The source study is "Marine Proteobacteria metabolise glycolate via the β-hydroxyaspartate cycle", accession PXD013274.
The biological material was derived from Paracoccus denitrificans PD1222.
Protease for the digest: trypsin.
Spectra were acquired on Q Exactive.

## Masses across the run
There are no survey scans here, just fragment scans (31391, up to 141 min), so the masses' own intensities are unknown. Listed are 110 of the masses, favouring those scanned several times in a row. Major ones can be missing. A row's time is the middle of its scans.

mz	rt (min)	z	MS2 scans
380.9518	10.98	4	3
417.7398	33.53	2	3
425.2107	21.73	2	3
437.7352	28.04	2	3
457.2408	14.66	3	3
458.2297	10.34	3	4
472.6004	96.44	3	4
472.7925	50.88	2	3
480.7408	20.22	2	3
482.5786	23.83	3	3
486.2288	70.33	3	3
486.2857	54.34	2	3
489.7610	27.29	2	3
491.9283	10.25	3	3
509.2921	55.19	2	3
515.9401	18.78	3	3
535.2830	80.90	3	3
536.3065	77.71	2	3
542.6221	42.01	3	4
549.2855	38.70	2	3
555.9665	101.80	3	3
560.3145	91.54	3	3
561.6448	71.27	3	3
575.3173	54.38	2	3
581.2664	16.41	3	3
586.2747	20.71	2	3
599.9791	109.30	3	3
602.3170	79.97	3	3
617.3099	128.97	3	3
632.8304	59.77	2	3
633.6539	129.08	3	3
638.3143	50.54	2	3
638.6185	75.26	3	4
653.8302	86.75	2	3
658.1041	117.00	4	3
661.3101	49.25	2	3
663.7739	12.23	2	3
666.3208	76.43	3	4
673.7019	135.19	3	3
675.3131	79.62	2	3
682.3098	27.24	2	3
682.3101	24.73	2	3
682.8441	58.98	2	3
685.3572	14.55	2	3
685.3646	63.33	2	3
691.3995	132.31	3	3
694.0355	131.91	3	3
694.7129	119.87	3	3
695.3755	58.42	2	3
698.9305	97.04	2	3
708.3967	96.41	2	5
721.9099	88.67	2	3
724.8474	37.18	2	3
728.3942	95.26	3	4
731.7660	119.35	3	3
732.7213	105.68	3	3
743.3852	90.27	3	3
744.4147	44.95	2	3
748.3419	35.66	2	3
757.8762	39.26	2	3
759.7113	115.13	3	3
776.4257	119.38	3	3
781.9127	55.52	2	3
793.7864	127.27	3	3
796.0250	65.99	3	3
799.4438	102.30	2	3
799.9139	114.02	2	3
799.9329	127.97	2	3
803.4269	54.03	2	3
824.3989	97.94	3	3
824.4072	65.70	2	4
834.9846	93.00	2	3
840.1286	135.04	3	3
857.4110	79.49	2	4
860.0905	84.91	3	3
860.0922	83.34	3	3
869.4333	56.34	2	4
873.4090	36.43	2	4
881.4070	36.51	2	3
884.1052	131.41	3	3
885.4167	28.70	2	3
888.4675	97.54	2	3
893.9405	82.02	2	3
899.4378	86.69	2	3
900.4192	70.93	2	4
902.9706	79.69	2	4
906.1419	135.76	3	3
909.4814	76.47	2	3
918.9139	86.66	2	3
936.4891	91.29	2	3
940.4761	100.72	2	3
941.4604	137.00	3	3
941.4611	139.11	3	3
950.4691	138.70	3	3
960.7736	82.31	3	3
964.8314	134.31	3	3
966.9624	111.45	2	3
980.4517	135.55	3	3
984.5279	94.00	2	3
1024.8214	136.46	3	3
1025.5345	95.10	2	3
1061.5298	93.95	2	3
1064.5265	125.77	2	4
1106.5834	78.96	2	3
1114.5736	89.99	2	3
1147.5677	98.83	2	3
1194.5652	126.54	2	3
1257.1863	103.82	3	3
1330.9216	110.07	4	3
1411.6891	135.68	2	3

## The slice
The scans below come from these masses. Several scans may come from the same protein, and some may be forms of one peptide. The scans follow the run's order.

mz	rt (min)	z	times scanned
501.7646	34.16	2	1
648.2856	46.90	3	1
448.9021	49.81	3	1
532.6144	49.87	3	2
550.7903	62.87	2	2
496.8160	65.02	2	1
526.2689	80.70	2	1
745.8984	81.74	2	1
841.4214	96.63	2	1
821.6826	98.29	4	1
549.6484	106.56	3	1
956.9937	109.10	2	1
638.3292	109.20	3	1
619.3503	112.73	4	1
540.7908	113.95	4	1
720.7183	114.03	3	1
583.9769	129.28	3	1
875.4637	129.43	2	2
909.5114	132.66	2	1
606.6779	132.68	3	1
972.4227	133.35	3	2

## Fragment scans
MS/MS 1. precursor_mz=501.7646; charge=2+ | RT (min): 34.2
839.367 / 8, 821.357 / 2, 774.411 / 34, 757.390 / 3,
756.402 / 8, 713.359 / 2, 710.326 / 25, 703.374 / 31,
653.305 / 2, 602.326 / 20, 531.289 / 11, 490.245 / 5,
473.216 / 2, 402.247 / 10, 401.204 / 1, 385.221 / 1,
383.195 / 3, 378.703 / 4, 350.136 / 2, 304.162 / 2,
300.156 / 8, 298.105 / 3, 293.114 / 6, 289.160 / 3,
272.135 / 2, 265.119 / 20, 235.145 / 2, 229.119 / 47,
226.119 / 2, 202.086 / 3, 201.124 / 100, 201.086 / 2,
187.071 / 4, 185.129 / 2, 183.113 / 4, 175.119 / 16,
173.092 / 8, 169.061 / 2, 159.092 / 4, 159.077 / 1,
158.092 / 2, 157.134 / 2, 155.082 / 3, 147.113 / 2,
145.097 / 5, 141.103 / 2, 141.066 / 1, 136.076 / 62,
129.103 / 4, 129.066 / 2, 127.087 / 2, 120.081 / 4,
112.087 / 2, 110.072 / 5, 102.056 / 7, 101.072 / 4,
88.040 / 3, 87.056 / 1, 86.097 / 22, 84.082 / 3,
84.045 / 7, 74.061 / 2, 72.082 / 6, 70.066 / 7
Fragment matches:
- imm T, 74.061
- imm E-H2O, 84.045
- imm L/I, 86.097
- imm N, 87.056
- a1, 88.040
- imm E, 102.056
- imm R-NH3, 112.087
- int. AT-CO, 145.097
- int. AT-H2O, 155.082
- int. LA-CO, 157.134
- y1-NH3, 158.092
- int. AT, 173.092
- y1, 175.119
- int. LA, 185.129
- int. AE, 201.086
- a2, 201.124
- b2, 229.119
- y2-NH3, 272.135
- y2, 289.160
- b3, 300.156
- y7-H2O 2+, 378.703
- b4-H2O, 383.195
- y3-NH3, 385.221
- b4, 401.204
- y3, 402.247
- y4, 531.289
- y5, 602.326
- y6, 703.374
- y7-H2O, 756.402
- y7-NH3, 757.390
- y7, 774.411
Likeliest peptide: DLATAELNR
Est. probability: 0.99
Protein: NADH-quinone oxidoreductase subunit B (nuoB, A1B497) (or a close relative)
Likely interfering peptide: YEGYWER (2+, m/z 501.72): b2 293.114, y2 304.162, b3 350.136, y3 490.245, y4 653.305, y5 710.326, y6 839.367

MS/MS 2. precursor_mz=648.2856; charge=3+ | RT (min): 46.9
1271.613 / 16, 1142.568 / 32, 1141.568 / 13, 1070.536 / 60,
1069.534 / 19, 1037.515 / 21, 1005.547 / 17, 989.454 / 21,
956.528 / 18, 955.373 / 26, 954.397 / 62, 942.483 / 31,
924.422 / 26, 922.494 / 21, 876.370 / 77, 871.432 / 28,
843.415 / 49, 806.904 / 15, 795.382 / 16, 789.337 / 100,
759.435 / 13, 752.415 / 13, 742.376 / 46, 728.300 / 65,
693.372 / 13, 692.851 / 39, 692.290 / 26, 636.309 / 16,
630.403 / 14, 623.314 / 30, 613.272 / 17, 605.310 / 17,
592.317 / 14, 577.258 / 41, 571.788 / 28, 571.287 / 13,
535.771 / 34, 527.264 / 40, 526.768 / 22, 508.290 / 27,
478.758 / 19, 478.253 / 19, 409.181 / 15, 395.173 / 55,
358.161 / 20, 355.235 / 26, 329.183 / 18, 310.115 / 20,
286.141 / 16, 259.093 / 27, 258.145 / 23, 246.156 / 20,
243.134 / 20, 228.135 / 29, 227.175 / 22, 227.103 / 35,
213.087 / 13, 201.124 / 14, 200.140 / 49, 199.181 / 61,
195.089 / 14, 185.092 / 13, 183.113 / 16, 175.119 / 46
Fragment matches:
- y1, 175.119
- b2, 195.089
- y2, 246.156
- b3, 310.115
- y7 2+, 395.173
- b4, 409.181
- y5, 577.258
- b6, 613.272
- y6, 692.290
- b7, 728.300
- y7, 789.337
- y8, 876.370
- b9, 954.397
- y9, 989.454
Likeliest peptide: GHDVGFDPEISPDSDEAR
Est. probability: 0.99
Protein: Glycosyl transferase, group 1 (Pden_1803, A1B306)
Likely interfering peptide: LIQVTHDALMR (2+, m/z 648.86): b2 227.175, b3 355.235, y5 605.310, y7 843.415, y8 942.483, y9 1070.536

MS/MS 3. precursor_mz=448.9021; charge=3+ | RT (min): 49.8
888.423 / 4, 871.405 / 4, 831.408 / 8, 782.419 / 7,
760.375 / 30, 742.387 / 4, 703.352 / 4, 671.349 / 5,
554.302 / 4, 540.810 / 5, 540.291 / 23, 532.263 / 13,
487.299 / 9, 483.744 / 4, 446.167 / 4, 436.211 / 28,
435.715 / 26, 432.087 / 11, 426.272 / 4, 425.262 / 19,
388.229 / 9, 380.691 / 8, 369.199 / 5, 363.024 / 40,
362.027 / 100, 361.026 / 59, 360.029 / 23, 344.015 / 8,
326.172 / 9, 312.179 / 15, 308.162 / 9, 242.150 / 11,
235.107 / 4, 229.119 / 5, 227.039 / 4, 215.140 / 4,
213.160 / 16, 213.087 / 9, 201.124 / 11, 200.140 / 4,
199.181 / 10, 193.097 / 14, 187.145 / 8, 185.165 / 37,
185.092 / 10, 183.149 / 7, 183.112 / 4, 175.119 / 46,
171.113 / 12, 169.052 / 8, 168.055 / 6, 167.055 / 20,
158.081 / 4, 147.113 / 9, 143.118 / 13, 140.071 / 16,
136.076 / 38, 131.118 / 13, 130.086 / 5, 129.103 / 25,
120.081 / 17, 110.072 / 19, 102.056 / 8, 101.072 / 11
Fragment matches:
- imm Q, 101.072
- a1, 102.056
- imm H, 110.072
- imm Y, 136.076
- y1, 175.119
- b2-H2O, 213.087
- y2, 312.179
- b3-H2O, 326.172
- y6 2+, 380.691
- y3, 425.262
- y7-H2O 2+, 435.715
- y7-NH3 2+, 436.211
- y4, 540.291
- y5, 703.352
- y6, 760.375
- y7-NH3, 871.405
Likeliest peptide: ETILQGYDLHR
Est. probability: 0.99
Protein: Glycosyl transferase, group 1 (Pden_1803, A1B306)
Likely interfering peptide: RQTVADAIVAAAR (3+, m/z 447.92): y4 388.229, y5 487.299, b6 671.349, b7 742.387

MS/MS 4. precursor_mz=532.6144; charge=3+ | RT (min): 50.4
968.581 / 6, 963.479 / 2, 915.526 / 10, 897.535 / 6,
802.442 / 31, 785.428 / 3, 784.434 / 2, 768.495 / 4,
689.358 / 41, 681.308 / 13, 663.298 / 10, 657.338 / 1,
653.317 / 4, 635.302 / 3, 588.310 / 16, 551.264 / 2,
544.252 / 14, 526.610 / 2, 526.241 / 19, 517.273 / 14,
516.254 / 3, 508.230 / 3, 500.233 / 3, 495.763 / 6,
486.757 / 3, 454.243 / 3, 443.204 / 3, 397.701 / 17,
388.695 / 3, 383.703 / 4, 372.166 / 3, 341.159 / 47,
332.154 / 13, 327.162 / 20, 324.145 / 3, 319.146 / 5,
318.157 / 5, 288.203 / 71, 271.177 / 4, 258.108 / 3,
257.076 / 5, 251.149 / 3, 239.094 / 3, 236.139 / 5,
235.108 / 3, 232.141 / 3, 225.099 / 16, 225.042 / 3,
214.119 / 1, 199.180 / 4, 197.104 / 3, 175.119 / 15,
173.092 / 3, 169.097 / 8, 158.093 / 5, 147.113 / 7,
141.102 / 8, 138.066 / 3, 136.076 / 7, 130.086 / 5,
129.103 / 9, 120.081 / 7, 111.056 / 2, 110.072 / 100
Fragment matches:
- imm H, 110.072
- imm F, 120.081
- y1-NH3, 158.093
- int. AT, 173.092
- y1, 175.119
- a2, 197.104
- b2, 225.099
- int. SF, 235.108
- int. HL, 251.149
- y2-NH3, 271.177
- y2, 288.203
- b6-H2O 2+, 332.154
- b6 2+, 341.159
- b3, 372.166
- b7-H2O 2+, 388.695
- b7 2+, 397.701
- b4, 443.204
- b8 2+, 454.243
- b9-H2O 2+, 495.763
- a5, 516.254
- y5, 517.273
- b5-H2O, 526.241
- p-H2O 3+, 526.610
- b5, 544.252
- y6, 588.310
- a6, 653.317
- b6-H2O, 663.298
- b6, 681.308
- y7, 689.358
- y8-H2O, 784.434
- y8, 802.442
- y9, 915.526
Likeliest peptide: HSFATHLLTAGGDLR
Est. probability: 0.99
Protein: Tyrosine recombinase XerC (xerC, A1B4Z4)

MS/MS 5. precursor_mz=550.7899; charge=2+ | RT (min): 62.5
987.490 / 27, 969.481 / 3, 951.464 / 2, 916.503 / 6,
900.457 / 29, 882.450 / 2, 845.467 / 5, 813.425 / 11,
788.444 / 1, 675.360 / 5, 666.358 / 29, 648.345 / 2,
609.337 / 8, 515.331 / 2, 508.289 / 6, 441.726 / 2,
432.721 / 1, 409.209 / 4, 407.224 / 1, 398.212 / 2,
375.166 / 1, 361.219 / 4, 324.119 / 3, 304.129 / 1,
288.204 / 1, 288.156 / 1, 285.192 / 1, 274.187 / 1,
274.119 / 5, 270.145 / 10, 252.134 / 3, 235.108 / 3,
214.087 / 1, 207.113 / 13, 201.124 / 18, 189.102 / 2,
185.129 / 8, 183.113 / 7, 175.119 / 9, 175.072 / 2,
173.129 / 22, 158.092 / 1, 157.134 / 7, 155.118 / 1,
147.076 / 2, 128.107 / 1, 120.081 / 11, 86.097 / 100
Fragment matches:
- imm L/I, 86.097
- imm F, 120.081
- int. SS-CO, 147.076
- y1-NH3, 158.092
- a2, 173.129
- int. SS, 175.072
- y1, 175.119
- b2-H2O, 183.113
- b2, 201.124
- int. SF-CO, 207.113
- int. SF, 235.108
- b3-H2O, 270.145
- y2, 274.187
- b3, 288.156
- y3, 361.219
- y7-H2O 2+, 398.212
- y8-H2O 2+, 441.726
- y4, 508.289
- y5, 609.337
- y6-H2O, 648.345
- y6, 666.358
- y7, 813.425
- y8-H2O, 882.450
- y8, 900.457
- y9-H2O, 969.481
- y9, 987.490
Likeliest peptide: ISSFGTFSVR
Est. probability: 0.99
Protein: Integration host factor subunit alpha (ihfA, A1B366)

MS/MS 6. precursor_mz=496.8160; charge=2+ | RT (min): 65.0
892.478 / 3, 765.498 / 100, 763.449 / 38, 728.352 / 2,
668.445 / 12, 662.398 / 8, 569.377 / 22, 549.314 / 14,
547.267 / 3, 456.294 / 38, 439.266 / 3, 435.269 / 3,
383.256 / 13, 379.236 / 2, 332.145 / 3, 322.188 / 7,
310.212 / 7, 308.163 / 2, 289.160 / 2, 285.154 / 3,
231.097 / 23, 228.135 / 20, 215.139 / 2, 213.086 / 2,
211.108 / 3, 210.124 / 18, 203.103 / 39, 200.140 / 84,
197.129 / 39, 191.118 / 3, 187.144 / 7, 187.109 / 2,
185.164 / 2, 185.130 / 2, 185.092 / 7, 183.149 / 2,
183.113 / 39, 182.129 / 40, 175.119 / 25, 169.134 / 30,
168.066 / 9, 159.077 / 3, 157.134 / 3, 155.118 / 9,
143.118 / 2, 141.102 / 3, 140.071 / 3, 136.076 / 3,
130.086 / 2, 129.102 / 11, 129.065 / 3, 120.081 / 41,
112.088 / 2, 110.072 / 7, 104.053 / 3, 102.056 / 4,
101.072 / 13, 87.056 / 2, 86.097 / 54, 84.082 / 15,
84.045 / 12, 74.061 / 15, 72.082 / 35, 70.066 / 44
Fragment matches:
- imm P, 70.066
- imm V, 72.082
- imm Q-NH3, 84.045
- imm L/I, 86.097
- a1, 101.072
- imm R-NH3, 112.088
- int. IA-CO, 157.134
- int. VP-CO, 169.134
- y1, 175.119
- int. IA, 185.130
- int. VP, 197.129
- a2, 200.140
- b2-H2O, 210.124
- b2-NH3, 211.108
- b2, 228.135
- b3-NH3, 308.163
- int. PVL, 310.212
- y7 2+, 383.256
- y4-NH3, 439.266
- y4, 456.294
- y5, 569.377
- y6, 668.445
- y7, 765.498
Likeliest peptide: QVPVLPIAR
Est. probability: 0.99
Protein: Tyrosine recombinase XerC (xerC, A1B4Z4)
Likely interfering peptide: TETLNLFR (2+, m/z 497.27): b2 231.097, y2 322.188, b3 332.145, y3 435.269, y4 549.314, y5 662.398, y6 763.449

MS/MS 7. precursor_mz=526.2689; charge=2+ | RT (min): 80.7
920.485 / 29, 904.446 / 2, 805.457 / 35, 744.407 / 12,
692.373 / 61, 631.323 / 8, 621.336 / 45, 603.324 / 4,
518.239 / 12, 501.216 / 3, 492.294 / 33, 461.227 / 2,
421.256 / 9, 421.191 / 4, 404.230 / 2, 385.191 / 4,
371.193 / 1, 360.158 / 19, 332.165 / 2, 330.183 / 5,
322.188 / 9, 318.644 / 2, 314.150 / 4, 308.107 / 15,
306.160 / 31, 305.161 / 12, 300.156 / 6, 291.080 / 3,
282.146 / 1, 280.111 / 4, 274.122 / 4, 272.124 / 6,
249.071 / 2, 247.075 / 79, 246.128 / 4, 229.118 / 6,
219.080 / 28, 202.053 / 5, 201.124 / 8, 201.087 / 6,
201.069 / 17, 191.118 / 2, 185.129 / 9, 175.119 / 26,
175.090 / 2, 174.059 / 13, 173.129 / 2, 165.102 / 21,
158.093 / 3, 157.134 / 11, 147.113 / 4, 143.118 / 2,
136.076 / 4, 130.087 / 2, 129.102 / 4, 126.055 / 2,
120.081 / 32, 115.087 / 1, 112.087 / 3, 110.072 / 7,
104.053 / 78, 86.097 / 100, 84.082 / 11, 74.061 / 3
Fragment matches:
- imm L/I, 86.097
- imm M, 104.053
- imm R-NH3, 112.087
- imm F, 120.081
- int. LA-CO, 157.134
- y1-NH3, 158.093
- y1, 175.119
- int. LA, 185.129
- int. AE, 201.087
- int. DL-CO, 201.124
- a2, 219.080
- int. DL, 229.118
- b2, 247.075
- int. AEA, 272.124
- int. DLA, 300.156
- y2-NH3, 305.161
- y2, 322.188
- a3, 332.165
- b3, 360.158
- int. AEAV, 371.193
- y3-NH3, 404.230
- y3, 421.256
- y4, 492.294
- y5-H2O, 603.324
- y5, 621.336
- y6, 692.373
- y7, 805.457
- y8, 920.485
Likeliest peptide: MDLAEAVFR
Est. probability: 0.90
Protein: Integration host factor subunit alpha (ihfA, A1B366)

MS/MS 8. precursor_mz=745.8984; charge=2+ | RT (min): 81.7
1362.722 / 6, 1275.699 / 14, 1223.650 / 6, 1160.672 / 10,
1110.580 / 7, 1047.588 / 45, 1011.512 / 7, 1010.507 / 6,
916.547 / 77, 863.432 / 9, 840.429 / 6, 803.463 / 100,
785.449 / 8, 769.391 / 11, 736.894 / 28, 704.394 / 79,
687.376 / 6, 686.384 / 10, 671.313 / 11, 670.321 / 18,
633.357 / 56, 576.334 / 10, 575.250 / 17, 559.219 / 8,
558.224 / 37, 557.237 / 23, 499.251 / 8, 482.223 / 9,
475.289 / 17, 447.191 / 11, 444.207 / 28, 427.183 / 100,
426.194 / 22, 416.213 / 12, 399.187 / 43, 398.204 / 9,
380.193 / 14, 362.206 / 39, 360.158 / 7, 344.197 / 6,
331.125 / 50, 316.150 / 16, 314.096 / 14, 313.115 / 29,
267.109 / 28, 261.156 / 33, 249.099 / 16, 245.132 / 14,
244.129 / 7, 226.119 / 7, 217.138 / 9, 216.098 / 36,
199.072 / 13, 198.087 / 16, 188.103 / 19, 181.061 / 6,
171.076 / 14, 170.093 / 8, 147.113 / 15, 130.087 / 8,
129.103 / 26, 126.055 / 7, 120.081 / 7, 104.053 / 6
Fragment matches:
- imm M, 104.053
- y1-H2O, 129.103
- y1-NH3, 130.087
- y1, 147.113
- a2, 188.103
- b2-H2O, 198.087
- b2-NH3, 199.072
- b2, 216.098
- int. LM-CO, 217.138
- y2-NH3, 244.129
- int. LM, 245.132
- y2, 261.156
- b3-H2O, 313.115
- b3-NH3, 314.096
- int. SDL, 316.150
- b3, 331.125
- y3-H2O, 344.197
- int. DLM, 360.158
- y3, 362.206
- a4, 416.213
- b4-H2O, 426.194
- b4-NH3, 427.183
- b4, 444.207
- int. SDLM, 447.191
- y4, 475.289
- b5-H2O, 557.237
- b5-NH3, 558.224
- b5, 575.250
- y5, 576.334
- y6, 633.357
- b6-H2O, 670.321
- b6-NH3, 671.313
- y7-H2O, 686.384
- y7, 704.394
- p-H2O 2+, 736.894
- b7-H2O, 769.391
- y8-H2O, 785.449
- y8, 803.463
- b8-H2O, 840.429
- y9, 916.547
- y10, 1047.588
- y11, 1160.672
- y12, 1275.699
- y13, 1362.722
Likeliest peptide: QSDLMIVAGTLTNK
Est. probability: 0.99
Protein: NADH-quinone oxidoreductase subunit B (nuoB, A1B497) (or a close relative)

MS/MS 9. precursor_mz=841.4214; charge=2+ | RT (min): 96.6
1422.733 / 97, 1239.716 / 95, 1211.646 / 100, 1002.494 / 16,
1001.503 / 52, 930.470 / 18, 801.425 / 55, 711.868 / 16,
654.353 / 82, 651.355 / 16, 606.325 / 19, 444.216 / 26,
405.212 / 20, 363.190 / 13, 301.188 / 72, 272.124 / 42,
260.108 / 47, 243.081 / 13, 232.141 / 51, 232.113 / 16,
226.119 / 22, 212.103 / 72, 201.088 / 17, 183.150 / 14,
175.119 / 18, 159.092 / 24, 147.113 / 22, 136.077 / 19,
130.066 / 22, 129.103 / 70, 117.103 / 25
Fragment matches:
- y1, 175.119
- int. AE, 201.088
- int. PN, 212.103
- a2, 232.113
- y2, 232.141
- b2, 260.108
- y4, 444.216
- y11 2+, 606.325
- y6, 654.353
- y13 2+, 711.868
- y7, 801.425
- y8, 930.470
- y9, 1001.503
- y11, 1211.646
- y13, 1422.733
Likeliest peptide: VC(+57.02)PNPLAEFPLPDGR
Est. probability: 0.99
Protein: Glycosyl transferase, group 1 (Pden_1803, A1B306)

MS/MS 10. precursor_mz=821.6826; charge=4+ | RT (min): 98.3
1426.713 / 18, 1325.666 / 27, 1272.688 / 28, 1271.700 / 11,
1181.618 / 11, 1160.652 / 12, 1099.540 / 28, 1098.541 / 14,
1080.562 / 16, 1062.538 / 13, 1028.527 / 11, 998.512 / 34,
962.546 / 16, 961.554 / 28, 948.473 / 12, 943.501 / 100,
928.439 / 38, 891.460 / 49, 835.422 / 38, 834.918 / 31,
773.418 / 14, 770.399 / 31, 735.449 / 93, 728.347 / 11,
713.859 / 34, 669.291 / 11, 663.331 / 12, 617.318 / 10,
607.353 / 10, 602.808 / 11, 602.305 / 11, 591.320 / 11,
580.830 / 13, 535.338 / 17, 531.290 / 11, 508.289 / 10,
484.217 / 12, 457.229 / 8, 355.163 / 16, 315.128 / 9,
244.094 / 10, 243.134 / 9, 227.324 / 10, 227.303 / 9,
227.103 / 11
Fragment matches:
- int. PE, 227.103
- int. LE, 243.134
- int. QD, 244.094
- int. AQD, 315.128
- int. PEQ, 355.163
- int. DVLE, 457.229
- int. PEAW, 484.217
- int. PRPLA, 535.338
- b11 2+, 580.830
- y12 2+, 663.331
- y13 2+, 713.859
- b7, 735.449
- y14 2+, 770.399
- y15 2+, 834.918
- y15 2+ isotope, 835.422
- y16 2+, 891.460
- y8, 943.501
- b9, 961.554
- y18 2+, 998.512
- y28 3+, 1028.527
- y19 2+, 1062.538
- y9, 1080.562
- b11, 1160.652
- y10, 1181.618
- b12-NH3, 1271.700
- y12, 1325.666
- y13, 1426.713
Likeliest peptide: SLPRPLAPEQAQDVLEITGSTHPEAWIATR
Est. probability: 0.90
Protein: Tyrosine recombinase XerC (xerC, A1B4Z4)

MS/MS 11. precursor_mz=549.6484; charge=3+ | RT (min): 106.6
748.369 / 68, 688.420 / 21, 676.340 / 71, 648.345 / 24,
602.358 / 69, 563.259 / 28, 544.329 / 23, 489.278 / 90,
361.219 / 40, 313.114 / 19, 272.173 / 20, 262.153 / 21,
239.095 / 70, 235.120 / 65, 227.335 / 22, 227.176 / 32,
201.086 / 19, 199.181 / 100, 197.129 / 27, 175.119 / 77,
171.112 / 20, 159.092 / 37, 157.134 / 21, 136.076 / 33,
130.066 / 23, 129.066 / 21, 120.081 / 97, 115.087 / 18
Fragment matches:
- imm Y, 136.076
- y1, 175.119
- b2, 197.129
- y2, 262.153
- y3, 361.219
- y4, 489.278
- y5, 602.358
- b6, 748.369
Likeliest peptide: VPYPQYLALLQVSR
Est. probability: 0.99
Protein: Glycosyl transferase, group 1 (Pden_1803, A1B306)

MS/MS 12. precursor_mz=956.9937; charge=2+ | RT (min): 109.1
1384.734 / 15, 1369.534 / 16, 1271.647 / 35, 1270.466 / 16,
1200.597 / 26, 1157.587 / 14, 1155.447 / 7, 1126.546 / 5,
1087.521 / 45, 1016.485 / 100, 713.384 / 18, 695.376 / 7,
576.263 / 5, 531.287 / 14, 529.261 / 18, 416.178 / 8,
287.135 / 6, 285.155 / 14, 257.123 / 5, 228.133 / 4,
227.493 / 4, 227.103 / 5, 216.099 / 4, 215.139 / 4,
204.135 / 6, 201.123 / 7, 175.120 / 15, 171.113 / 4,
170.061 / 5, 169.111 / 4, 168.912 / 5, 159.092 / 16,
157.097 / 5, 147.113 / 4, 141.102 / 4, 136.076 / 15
Fragment matches:
- y1, 175.120
- b3, 216.099
- int. NL, 228.133
- b4, 287.135
- b5, 416.178
- b6, 529.261
- y4, 531.287
- b8-H2O, 695.376
- b8, 713.384
- y9, 1016.485
- y10, 1087.521
- y11, 1200.597
- y12, 1271.647
- y13, 1384.734
Likeliest peptide: TGGAELLALAPAMADNLER
Est. probability: 0.99
Protein: Tyrosine recombinase XerC (xerC, A1B4Z4)

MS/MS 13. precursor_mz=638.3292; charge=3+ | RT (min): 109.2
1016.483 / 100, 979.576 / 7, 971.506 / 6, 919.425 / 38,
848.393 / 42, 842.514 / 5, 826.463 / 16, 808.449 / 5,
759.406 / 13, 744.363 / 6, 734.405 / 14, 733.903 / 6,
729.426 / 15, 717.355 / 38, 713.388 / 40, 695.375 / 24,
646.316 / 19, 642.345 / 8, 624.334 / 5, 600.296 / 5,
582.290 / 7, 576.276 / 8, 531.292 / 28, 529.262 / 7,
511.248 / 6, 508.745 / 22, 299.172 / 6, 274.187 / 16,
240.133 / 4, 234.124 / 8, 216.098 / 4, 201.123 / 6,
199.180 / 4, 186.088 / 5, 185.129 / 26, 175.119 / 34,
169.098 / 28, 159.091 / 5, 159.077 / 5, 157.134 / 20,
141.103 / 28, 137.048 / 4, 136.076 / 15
Same neutral mass as scan 12, in a different charge state and at about the same time. The peaks in common include scan 12's b3, b6, b8, y1, y4 and y9.
Fragment matches:
- int. AP-CO, 141.103
- int. LA-CO, 157.134
- b2, 159.077
- int. AP, 169.098
- y1, 175.119
- int. LA, 185.129
- int. GGA, 186.088
- b3, 216.098
- int. APA, 240.133
- y9 2+, 508.745
- b6-H2O, 511.248
- b6, 529.262
- y4, 531.292
- b7-H2O, 624.334
- b7, 642.345
- y5, 646.316
- b8-H2O, 695.375
- b8, 713.388
- y6, 717.355
- b9-H2O, 808.449
- b9, 826.463
- y7, 848.393
- y8, 919.425
- y9, 1016.483
Likeliest peptide: TGGAELLALAPAMADNLER
Est. probability: 0.99
Protein: Tyrosine recombinase XerC (xerC, A1B4Z4)

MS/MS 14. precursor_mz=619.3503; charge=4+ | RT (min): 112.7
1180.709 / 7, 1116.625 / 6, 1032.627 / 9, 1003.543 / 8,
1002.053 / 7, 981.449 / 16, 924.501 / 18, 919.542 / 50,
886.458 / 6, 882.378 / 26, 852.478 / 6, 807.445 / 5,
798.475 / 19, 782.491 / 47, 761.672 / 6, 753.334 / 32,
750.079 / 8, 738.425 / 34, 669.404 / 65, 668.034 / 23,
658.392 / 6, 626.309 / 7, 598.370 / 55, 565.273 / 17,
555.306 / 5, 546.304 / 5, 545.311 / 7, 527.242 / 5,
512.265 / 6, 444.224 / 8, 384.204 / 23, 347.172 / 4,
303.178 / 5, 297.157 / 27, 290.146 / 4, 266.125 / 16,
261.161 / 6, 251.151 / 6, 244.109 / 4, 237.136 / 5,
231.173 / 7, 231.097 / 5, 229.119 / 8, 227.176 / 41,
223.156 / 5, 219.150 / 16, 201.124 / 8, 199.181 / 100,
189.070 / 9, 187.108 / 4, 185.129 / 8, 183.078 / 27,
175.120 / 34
Fragment matches:
- y1, 175.120
- int. LA, 185.129
- a2, 199.181
- int. LH-CO, 223.156
- b2, 227.176
- int. VH, 237.136
- int. LH, 251.151
- int. LF, 261.161
- int. HQ, 266.125
- int. PAQ, 297.157
- int. AQF, 347.172
- int. FVH, 384.204
- int. FPAQ, 444.224
- int. FVHQ, 512.265
- int. HQNF, 527.242
- y6, 598.370
- y18 3+, 668.034
- y7, 669.404
- b6, 738.425
- y20 3+, 750.079
- y8, 782.491
- b7, 852.478
- y9, 919.542
- y17-NH3 2+, 924.501
- y10, 1032.627
Likeliest peptide: ILFVHQNFPAQFLHLAPALAAR
Est. probability: 0.90
Protein: Glycosyl transferase, group 1 (Pden_1803, A1B306)

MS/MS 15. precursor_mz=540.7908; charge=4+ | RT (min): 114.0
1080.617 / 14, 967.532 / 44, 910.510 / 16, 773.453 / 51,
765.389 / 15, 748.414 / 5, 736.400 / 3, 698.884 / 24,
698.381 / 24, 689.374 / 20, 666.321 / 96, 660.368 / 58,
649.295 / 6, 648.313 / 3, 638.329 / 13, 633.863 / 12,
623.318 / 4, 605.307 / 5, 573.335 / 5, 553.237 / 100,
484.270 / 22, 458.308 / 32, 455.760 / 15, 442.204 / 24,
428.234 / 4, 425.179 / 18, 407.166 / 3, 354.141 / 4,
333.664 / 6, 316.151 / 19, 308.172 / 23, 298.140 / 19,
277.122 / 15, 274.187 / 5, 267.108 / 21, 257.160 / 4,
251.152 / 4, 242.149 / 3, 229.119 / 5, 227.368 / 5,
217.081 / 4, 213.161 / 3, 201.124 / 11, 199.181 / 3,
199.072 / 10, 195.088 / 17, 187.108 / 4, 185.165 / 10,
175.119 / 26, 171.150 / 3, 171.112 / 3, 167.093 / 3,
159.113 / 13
Fragment matches:
- int. SV-CO, 159.113
- int. GH-CO, 167.093
- int. LG, 171.112
- y1, 175.119
- int. LV-CO, 185.165
- int. SV, 187.108
- int. GH, 195.088
- int. ES-H2O, 199.072
- int. IS, 201.124
- int. LV, 213.161
- int. ES, 217.081
- int. VE, 229.119
- int. QL, 242.149
- int. HI, 251.152
- y2-NH3, 257.160
- b2, 267.108
- y2, 274.187
- b5 2+, 277.122
- int. VES-H2O, 298.140
- int. LGH, 308.172
- int. VES, 316.151
- b6 2+, 333.664
- b3, 354.141
- b4-H2O, 407.166
- b4, 425.179
- y8 2+, 455.760
- y4, 458.308
- y9 2+, 484.270
- b5, 553.237
- y5, 573.335
- y12 2+, 633.863
- a6, 638.329
- b6-H2O, 648.313
- b6-NH3, 649.295
- y6, 660.368
- b6, 666.321
- y13-H2O 2+, 689.374
- y13 2+, 698.381
- y13 2+ isotope, 698.884
- b7, 765.389
- y7, 773.453
- y8, 910.510
- y9, 967.532
- y10, 1080.617
Likeliest peptide: HESAQLVESVLGHISDALVR
Est. probability: 0.99
Protein: Integration host factor subunit alpha (ihfA, A1B366)

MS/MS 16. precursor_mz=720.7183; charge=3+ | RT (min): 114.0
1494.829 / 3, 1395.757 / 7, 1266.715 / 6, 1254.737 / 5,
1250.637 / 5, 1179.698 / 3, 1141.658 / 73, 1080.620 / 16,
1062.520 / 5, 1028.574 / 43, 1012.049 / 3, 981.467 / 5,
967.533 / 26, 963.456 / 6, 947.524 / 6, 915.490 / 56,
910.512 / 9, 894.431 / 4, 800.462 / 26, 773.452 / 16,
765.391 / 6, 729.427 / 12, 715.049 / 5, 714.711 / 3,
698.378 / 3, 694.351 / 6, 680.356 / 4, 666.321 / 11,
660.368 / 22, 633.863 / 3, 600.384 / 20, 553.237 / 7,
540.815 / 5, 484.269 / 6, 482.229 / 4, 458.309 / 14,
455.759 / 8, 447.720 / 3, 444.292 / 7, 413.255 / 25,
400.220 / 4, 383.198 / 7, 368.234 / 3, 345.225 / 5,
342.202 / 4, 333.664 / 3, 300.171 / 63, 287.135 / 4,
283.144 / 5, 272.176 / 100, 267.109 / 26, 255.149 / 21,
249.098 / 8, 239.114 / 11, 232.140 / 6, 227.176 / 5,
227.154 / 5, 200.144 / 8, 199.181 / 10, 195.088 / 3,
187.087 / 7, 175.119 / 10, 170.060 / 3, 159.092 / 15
Same neutral mass as scan 15, at another charge and at about the same time. Shared peaks include that scan's y7, y8, y8 2+, y9, y9 2+, y10, y12 2+ and y13 2+.
Fragment matches:
- y1, 175.119
- a2, 239.114
- b2-H2O, 249.098
- b2, 267.109
- int. SAQ, 287.135
- b6 2+, 333.664
- int. LVE, 342.202
- b7 2+, 383.198
- int. SAQL, 400.220
- b8 2+, 447.720
- y8 2+, 455.759
- y4, 458.309
- b9-H2O 2+, 482.229
- y9 2+, 484.269
- y10 2+, 540.815
- b5, 553.237
- y12 2+, 633.863
- y6, 660.368
- b6, 666.321
- b13 2+, 694.351
- y13 2+, 698.378
- p-H2O 3+, 714.711
- p-NH3 3+, 715.049
- b7, 765.391
- y7, 773.452
- b8, 894.431
- y8, 910.512
- y18 2+, 947.524
- b9-H2O, 963.456
- y9, 967.533
- b9, 981.467
- y19 2+, 1012.049
- b10-H2O, 1062.520
- y10, 1080.620
- b12, 1250.637
- y12, 1266.715
- y13, 1395.757
- y14, 1494.829
Likeliest peptide: HESAQLVESVLGHISDALVR
Est. probability: 0.99
Protein: Integration host factor subunit alpha (ihfA, A1B366)
Likely interfering peptide: WILIDAEGVVLGR (2+, m/z 720.91): y2 232.140, b2 300.171, y3 345.225, b3 413.255, y4 444.292, y6 600.384, y7 729.427, y8 800.462, y9 915.490, y10 1028.574, y11 1141.658, y12 1254.737

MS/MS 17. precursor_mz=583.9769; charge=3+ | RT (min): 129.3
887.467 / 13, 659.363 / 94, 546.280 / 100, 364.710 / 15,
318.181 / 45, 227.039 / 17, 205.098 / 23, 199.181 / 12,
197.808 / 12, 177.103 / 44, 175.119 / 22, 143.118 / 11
Fragment matches:
- y1, 175.119
- a2, 177.103
- b2, 205.098
- b3, 318.181
- y4, 546.280
- y5, 659.363
- y7, 887.467
Likeliest peptide: GFLLTTTEDIINWAR
Est. probability: 0.90
Protein: NADH-quinone oxidoreductase subunit B (nuoB, A1B497) (or a close relative)

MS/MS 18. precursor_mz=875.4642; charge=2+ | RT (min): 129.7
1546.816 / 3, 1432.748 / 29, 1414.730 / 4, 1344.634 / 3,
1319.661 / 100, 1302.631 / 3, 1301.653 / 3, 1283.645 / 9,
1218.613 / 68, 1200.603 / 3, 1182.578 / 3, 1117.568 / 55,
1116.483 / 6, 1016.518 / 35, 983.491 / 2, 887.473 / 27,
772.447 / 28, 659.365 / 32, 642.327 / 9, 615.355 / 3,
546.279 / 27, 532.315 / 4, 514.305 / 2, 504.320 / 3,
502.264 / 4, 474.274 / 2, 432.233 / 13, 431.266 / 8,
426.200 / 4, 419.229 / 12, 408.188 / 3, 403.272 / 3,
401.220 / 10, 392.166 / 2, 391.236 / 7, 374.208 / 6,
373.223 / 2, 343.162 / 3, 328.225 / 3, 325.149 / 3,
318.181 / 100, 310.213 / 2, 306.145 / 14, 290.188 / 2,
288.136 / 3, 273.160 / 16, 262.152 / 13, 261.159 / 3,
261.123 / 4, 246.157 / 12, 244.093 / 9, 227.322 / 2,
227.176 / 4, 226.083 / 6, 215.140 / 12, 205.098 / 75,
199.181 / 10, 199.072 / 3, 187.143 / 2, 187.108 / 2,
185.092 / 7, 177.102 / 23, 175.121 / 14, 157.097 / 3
The same neutral mass as scan 17, at another charge and at about the same time. Recurring here: that scan's b2, b3, y1, y4, y5 and y7.
Fragment matches:
- y1, 175.121
- a2, 177.102
- int. LT-CO, 187.143
- int. LL-CO, 199.181
- b2, 205.098
- int. LT, 215.140
- int. LL, 227.176
- y2, 246.157
- int. FL, 261.159
- a3, 290.188
- int. LLT-H2O, 310.213
- b3, 318.181
- int. LLT, 328.225
- a4, 403.272
- b4, 431.266
- y3, 432.233
- a5, 504.320
- b5-H2O, 514.305
- b5, 532.315
- y4, 546.279
- b6-H2O, 615.355
- y5, 659.365
- y6, 772.447
- y7, 887.473
- y8, 1016.518
- y9, 1117.568
- y10-H2O, 1200.603
- y10, 1218.613
- b12-NH3, 1301.653
- y11-NH3, 1302.631
- y11, 1319.661
- y12-H2O, 1414.730
- y12, 1432.748
Likeliest peptide: GFLLTTTEDIINWAR
Est. probability: 0.99
Protein: NADH-quinone oxidoreductase subunit B (nuoB, A1B497) (or a close relative)

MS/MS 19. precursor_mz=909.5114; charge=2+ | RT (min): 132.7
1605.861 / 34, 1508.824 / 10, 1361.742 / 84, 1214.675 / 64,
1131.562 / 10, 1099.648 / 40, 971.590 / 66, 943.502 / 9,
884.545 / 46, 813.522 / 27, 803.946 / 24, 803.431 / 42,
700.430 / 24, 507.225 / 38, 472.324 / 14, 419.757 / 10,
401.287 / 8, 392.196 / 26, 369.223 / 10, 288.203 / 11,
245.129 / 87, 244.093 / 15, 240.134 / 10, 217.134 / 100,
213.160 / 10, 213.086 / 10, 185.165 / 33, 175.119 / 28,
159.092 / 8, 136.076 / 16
Fragment matches:
- y1, 175.119
- a2, 185.165
- b2, 213.160
- int. PF-CO, 217.134
- int. DQ, 244.093
- int. PF, 245.129
- y2, 288.203
- int. PFF, 392.196
- y3, 401.287
- y4, 472.324
- int. PFFD, 507.225
- y6, 700.430
- y14 2+, 803.431
- y7, 813.522
- y9, 971.590
- y10, 1099.648
- y11, 1214.675
- y12, 1361.742
- y13, 1508.824
- y14, 1605.861
Likeliest peptide: LVPFFDQSALEVALIR
Est. probability: 0.99
Protein: Glycosyl transferase, group 1 (Pden_1803, A1B306)

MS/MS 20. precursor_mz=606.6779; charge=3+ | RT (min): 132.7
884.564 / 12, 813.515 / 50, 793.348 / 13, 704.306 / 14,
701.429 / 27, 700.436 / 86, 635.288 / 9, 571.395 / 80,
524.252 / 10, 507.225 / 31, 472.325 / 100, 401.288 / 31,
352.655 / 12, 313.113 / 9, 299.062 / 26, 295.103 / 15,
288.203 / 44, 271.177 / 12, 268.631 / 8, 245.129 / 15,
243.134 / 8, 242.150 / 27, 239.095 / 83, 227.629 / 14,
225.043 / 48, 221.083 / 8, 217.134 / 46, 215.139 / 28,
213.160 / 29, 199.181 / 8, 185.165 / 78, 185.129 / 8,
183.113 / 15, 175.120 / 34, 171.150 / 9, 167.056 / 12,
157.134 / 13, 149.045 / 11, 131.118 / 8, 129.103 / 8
Same neutral mass as scan 19, in a different charge state and at about the same time. Shared peaks include that scan's b2, y1, y2, y3, y4, y6 and y7.
Fragment matches:
- int. AL-CO, 157.134
- y1, 175.120
- int. AL, 185.129
- a2, 185.165
- b2, 213.160
- int. LE-CO, 215.139
- int. PF-CO, 217.134
- int. LE, 243.134
- int. PF, 245.129
- y2-NH3, 271.177
- y2, 288.203
- y3, 401.288
- y4, 472.325
- int. PFFD, 507.225
- y5, 571.395
- y6, 700.436
- y7, 813.515
- y8, 884.564
Likeliest peptide: LVPFFDQSALEVALIR
Est. probability: 0.99
Protein: Glycosyl transferase, group 1 (Pden_1803, A1B306)

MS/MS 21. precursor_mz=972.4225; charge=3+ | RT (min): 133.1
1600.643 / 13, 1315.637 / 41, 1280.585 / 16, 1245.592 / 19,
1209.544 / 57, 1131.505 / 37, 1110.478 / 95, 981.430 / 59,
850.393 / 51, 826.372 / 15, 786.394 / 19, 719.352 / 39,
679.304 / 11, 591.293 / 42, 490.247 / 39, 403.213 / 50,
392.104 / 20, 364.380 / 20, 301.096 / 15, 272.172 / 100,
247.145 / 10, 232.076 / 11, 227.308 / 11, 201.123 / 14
Fragment matches:
- int. SL, 201.123
- int. AC(+57.02), 232.076
- y2, 272.172
- int. AC(+57.02)C(+57.02), 392.104
- y3, 403.213
- y4, 490.247
- y5, 591.293
- y6, 719.352
- b7, 826.372
- y7, 850.393
- y8, 981.430
- y9, 1110.478
- b10, 1131.505
- y10, 1209.544
- y11, 1280.585
- b12, 1315.637
- y13, 1600.643
Likeliest peptide: NGSLHWMTFGLAC(+57.02)C(+57.02)AVEMMQTSMPR
Est. probability: 0.99
Protein: NADH-quinone oxidoreductase subunit B (nuoB, A1B497) (or a close relative)

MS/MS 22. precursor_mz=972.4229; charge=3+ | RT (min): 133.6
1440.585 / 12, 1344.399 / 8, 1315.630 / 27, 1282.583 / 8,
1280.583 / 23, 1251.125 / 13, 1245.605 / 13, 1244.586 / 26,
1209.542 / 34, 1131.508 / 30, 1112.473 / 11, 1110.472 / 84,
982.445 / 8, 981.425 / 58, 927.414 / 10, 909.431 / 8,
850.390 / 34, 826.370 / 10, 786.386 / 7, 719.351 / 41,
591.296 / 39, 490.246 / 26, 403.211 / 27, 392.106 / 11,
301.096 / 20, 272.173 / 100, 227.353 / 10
The same precursor as scan 21. Shared peaks include that scan's y4, y5, y6, y7, y8, y9, y10 and y11.
Fragment matches:
- y2, 272.173
- int. AC(+57.02)C(+57.02), 392.106
- y3, 403.211
- y4, 490.246
- y5, 591.296
- y6, 719.351
- b7, 826.370
- y7, 850.390
- b8, 927.414
- y8, 981.425
- y9, 1110.472
- b10, 1131.508
- y10, 1209.542
- b11, 1244.586
- y11, 1280.583
- b12, 1315.630
- y12, 1440.585
Likeliest peptide: NGSLHWMTFGLAC(+57.02)C(+57.02)AVEMMQTSMPR
Est. probability: 0.99
Protein: NADH-quinone oxidoreductase subunit B (nuoB, A1B497) (or a close relative)

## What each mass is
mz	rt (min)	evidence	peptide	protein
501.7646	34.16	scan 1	DLATAELNR	nuoB (or a close relative)
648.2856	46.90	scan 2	GHDVGFDPEISPDSDEAR	Glycosyl transferase, group 1 (A1B306)
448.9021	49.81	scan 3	ETILQGYDLHR	Glycosyl transferase, group 1 (A1B306)
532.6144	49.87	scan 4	HSFATHLLTAGGDLR	xerC
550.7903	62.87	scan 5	ISSFGTFSVR	ihfA
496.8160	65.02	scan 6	QVPVLPIAR	xerC
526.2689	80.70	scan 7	MDLAEAVFR	ihfA
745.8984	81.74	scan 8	QSDLMIVAGTLTNK	nuoB (or a close relative)
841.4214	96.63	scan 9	VC(+57.02)PNPLAEFPLPDGR	Glycosyl transferase, group 1 (A1B306)
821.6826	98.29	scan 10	SLPRPLAPEQAQDVLEITGSTHPEAWIATR	xerC
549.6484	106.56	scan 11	VPYPQYLALLQVSR	Glycosyl transferase, group 1 (A1B306)
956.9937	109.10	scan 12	TGGAELLALAPAMADNLER	xerC
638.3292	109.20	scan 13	TGGAELLALAPAMADNLER	xerC
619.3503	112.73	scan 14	ILFVHQNFPAQFLHLAPALAAR	Glycosyl transferase, group 1 (A1B306)
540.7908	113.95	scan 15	HESAQLVESVLGHISDALVR	ihfA
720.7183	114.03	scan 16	HESAQLVESVLGHISDALVR	ihfA
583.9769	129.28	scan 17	GFLLTTTEDIINWAR	nuoB (or a close relative)
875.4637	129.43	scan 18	GFLLTTTEDIINWAR	nuoB (or a close relative)
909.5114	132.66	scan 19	LVPFFDQSALEVALIR	Glycosyl transferase, group 1 (A1B306)
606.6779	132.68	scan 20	LVPFFDQSALEVALIR	Glycosyl transferase, group 1 (A1B306)
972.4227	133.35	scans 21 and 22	NGSLHWMTFGLAC(+57.02)C(+57.02)AVEMMQTSMPR	nuoB (or a close relative)

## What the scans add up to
- Scans 1, 8, 17, 18, 21 and 22: 4 peptides of NADH-quinone oxidoreductase subunit B (nuoB, A1B497). These scans cover residues 13-21, 27-66 and 82-95 of its 175 residues. Each could also come from a close relative.
- Scans 2, 3, 9, 11, 14, 19 and 20: 6 peptides of Glycosyl transferase, group 1 (Pden_1803, A1B306). These scans cover residues 3-24, 124-141, 192-206, 290-303, 348-363 and 380-390 of its 405 residues.
- Scans 4, 6, 10, 12 and 13: 4 peptides of Tyrosine recombinase XerC (xerC, A1B4Z4). These scans cover residues 2-20, 124-153, 196-204 and 262-276 of its 312 residues.
- Scans 5, 7, 15 and 16: 3 peptides of Integration host factor subunit alpha (ihfA, A1B366). These scans cover residues 9-17, 24-43 and 49-58 of its 102 residues.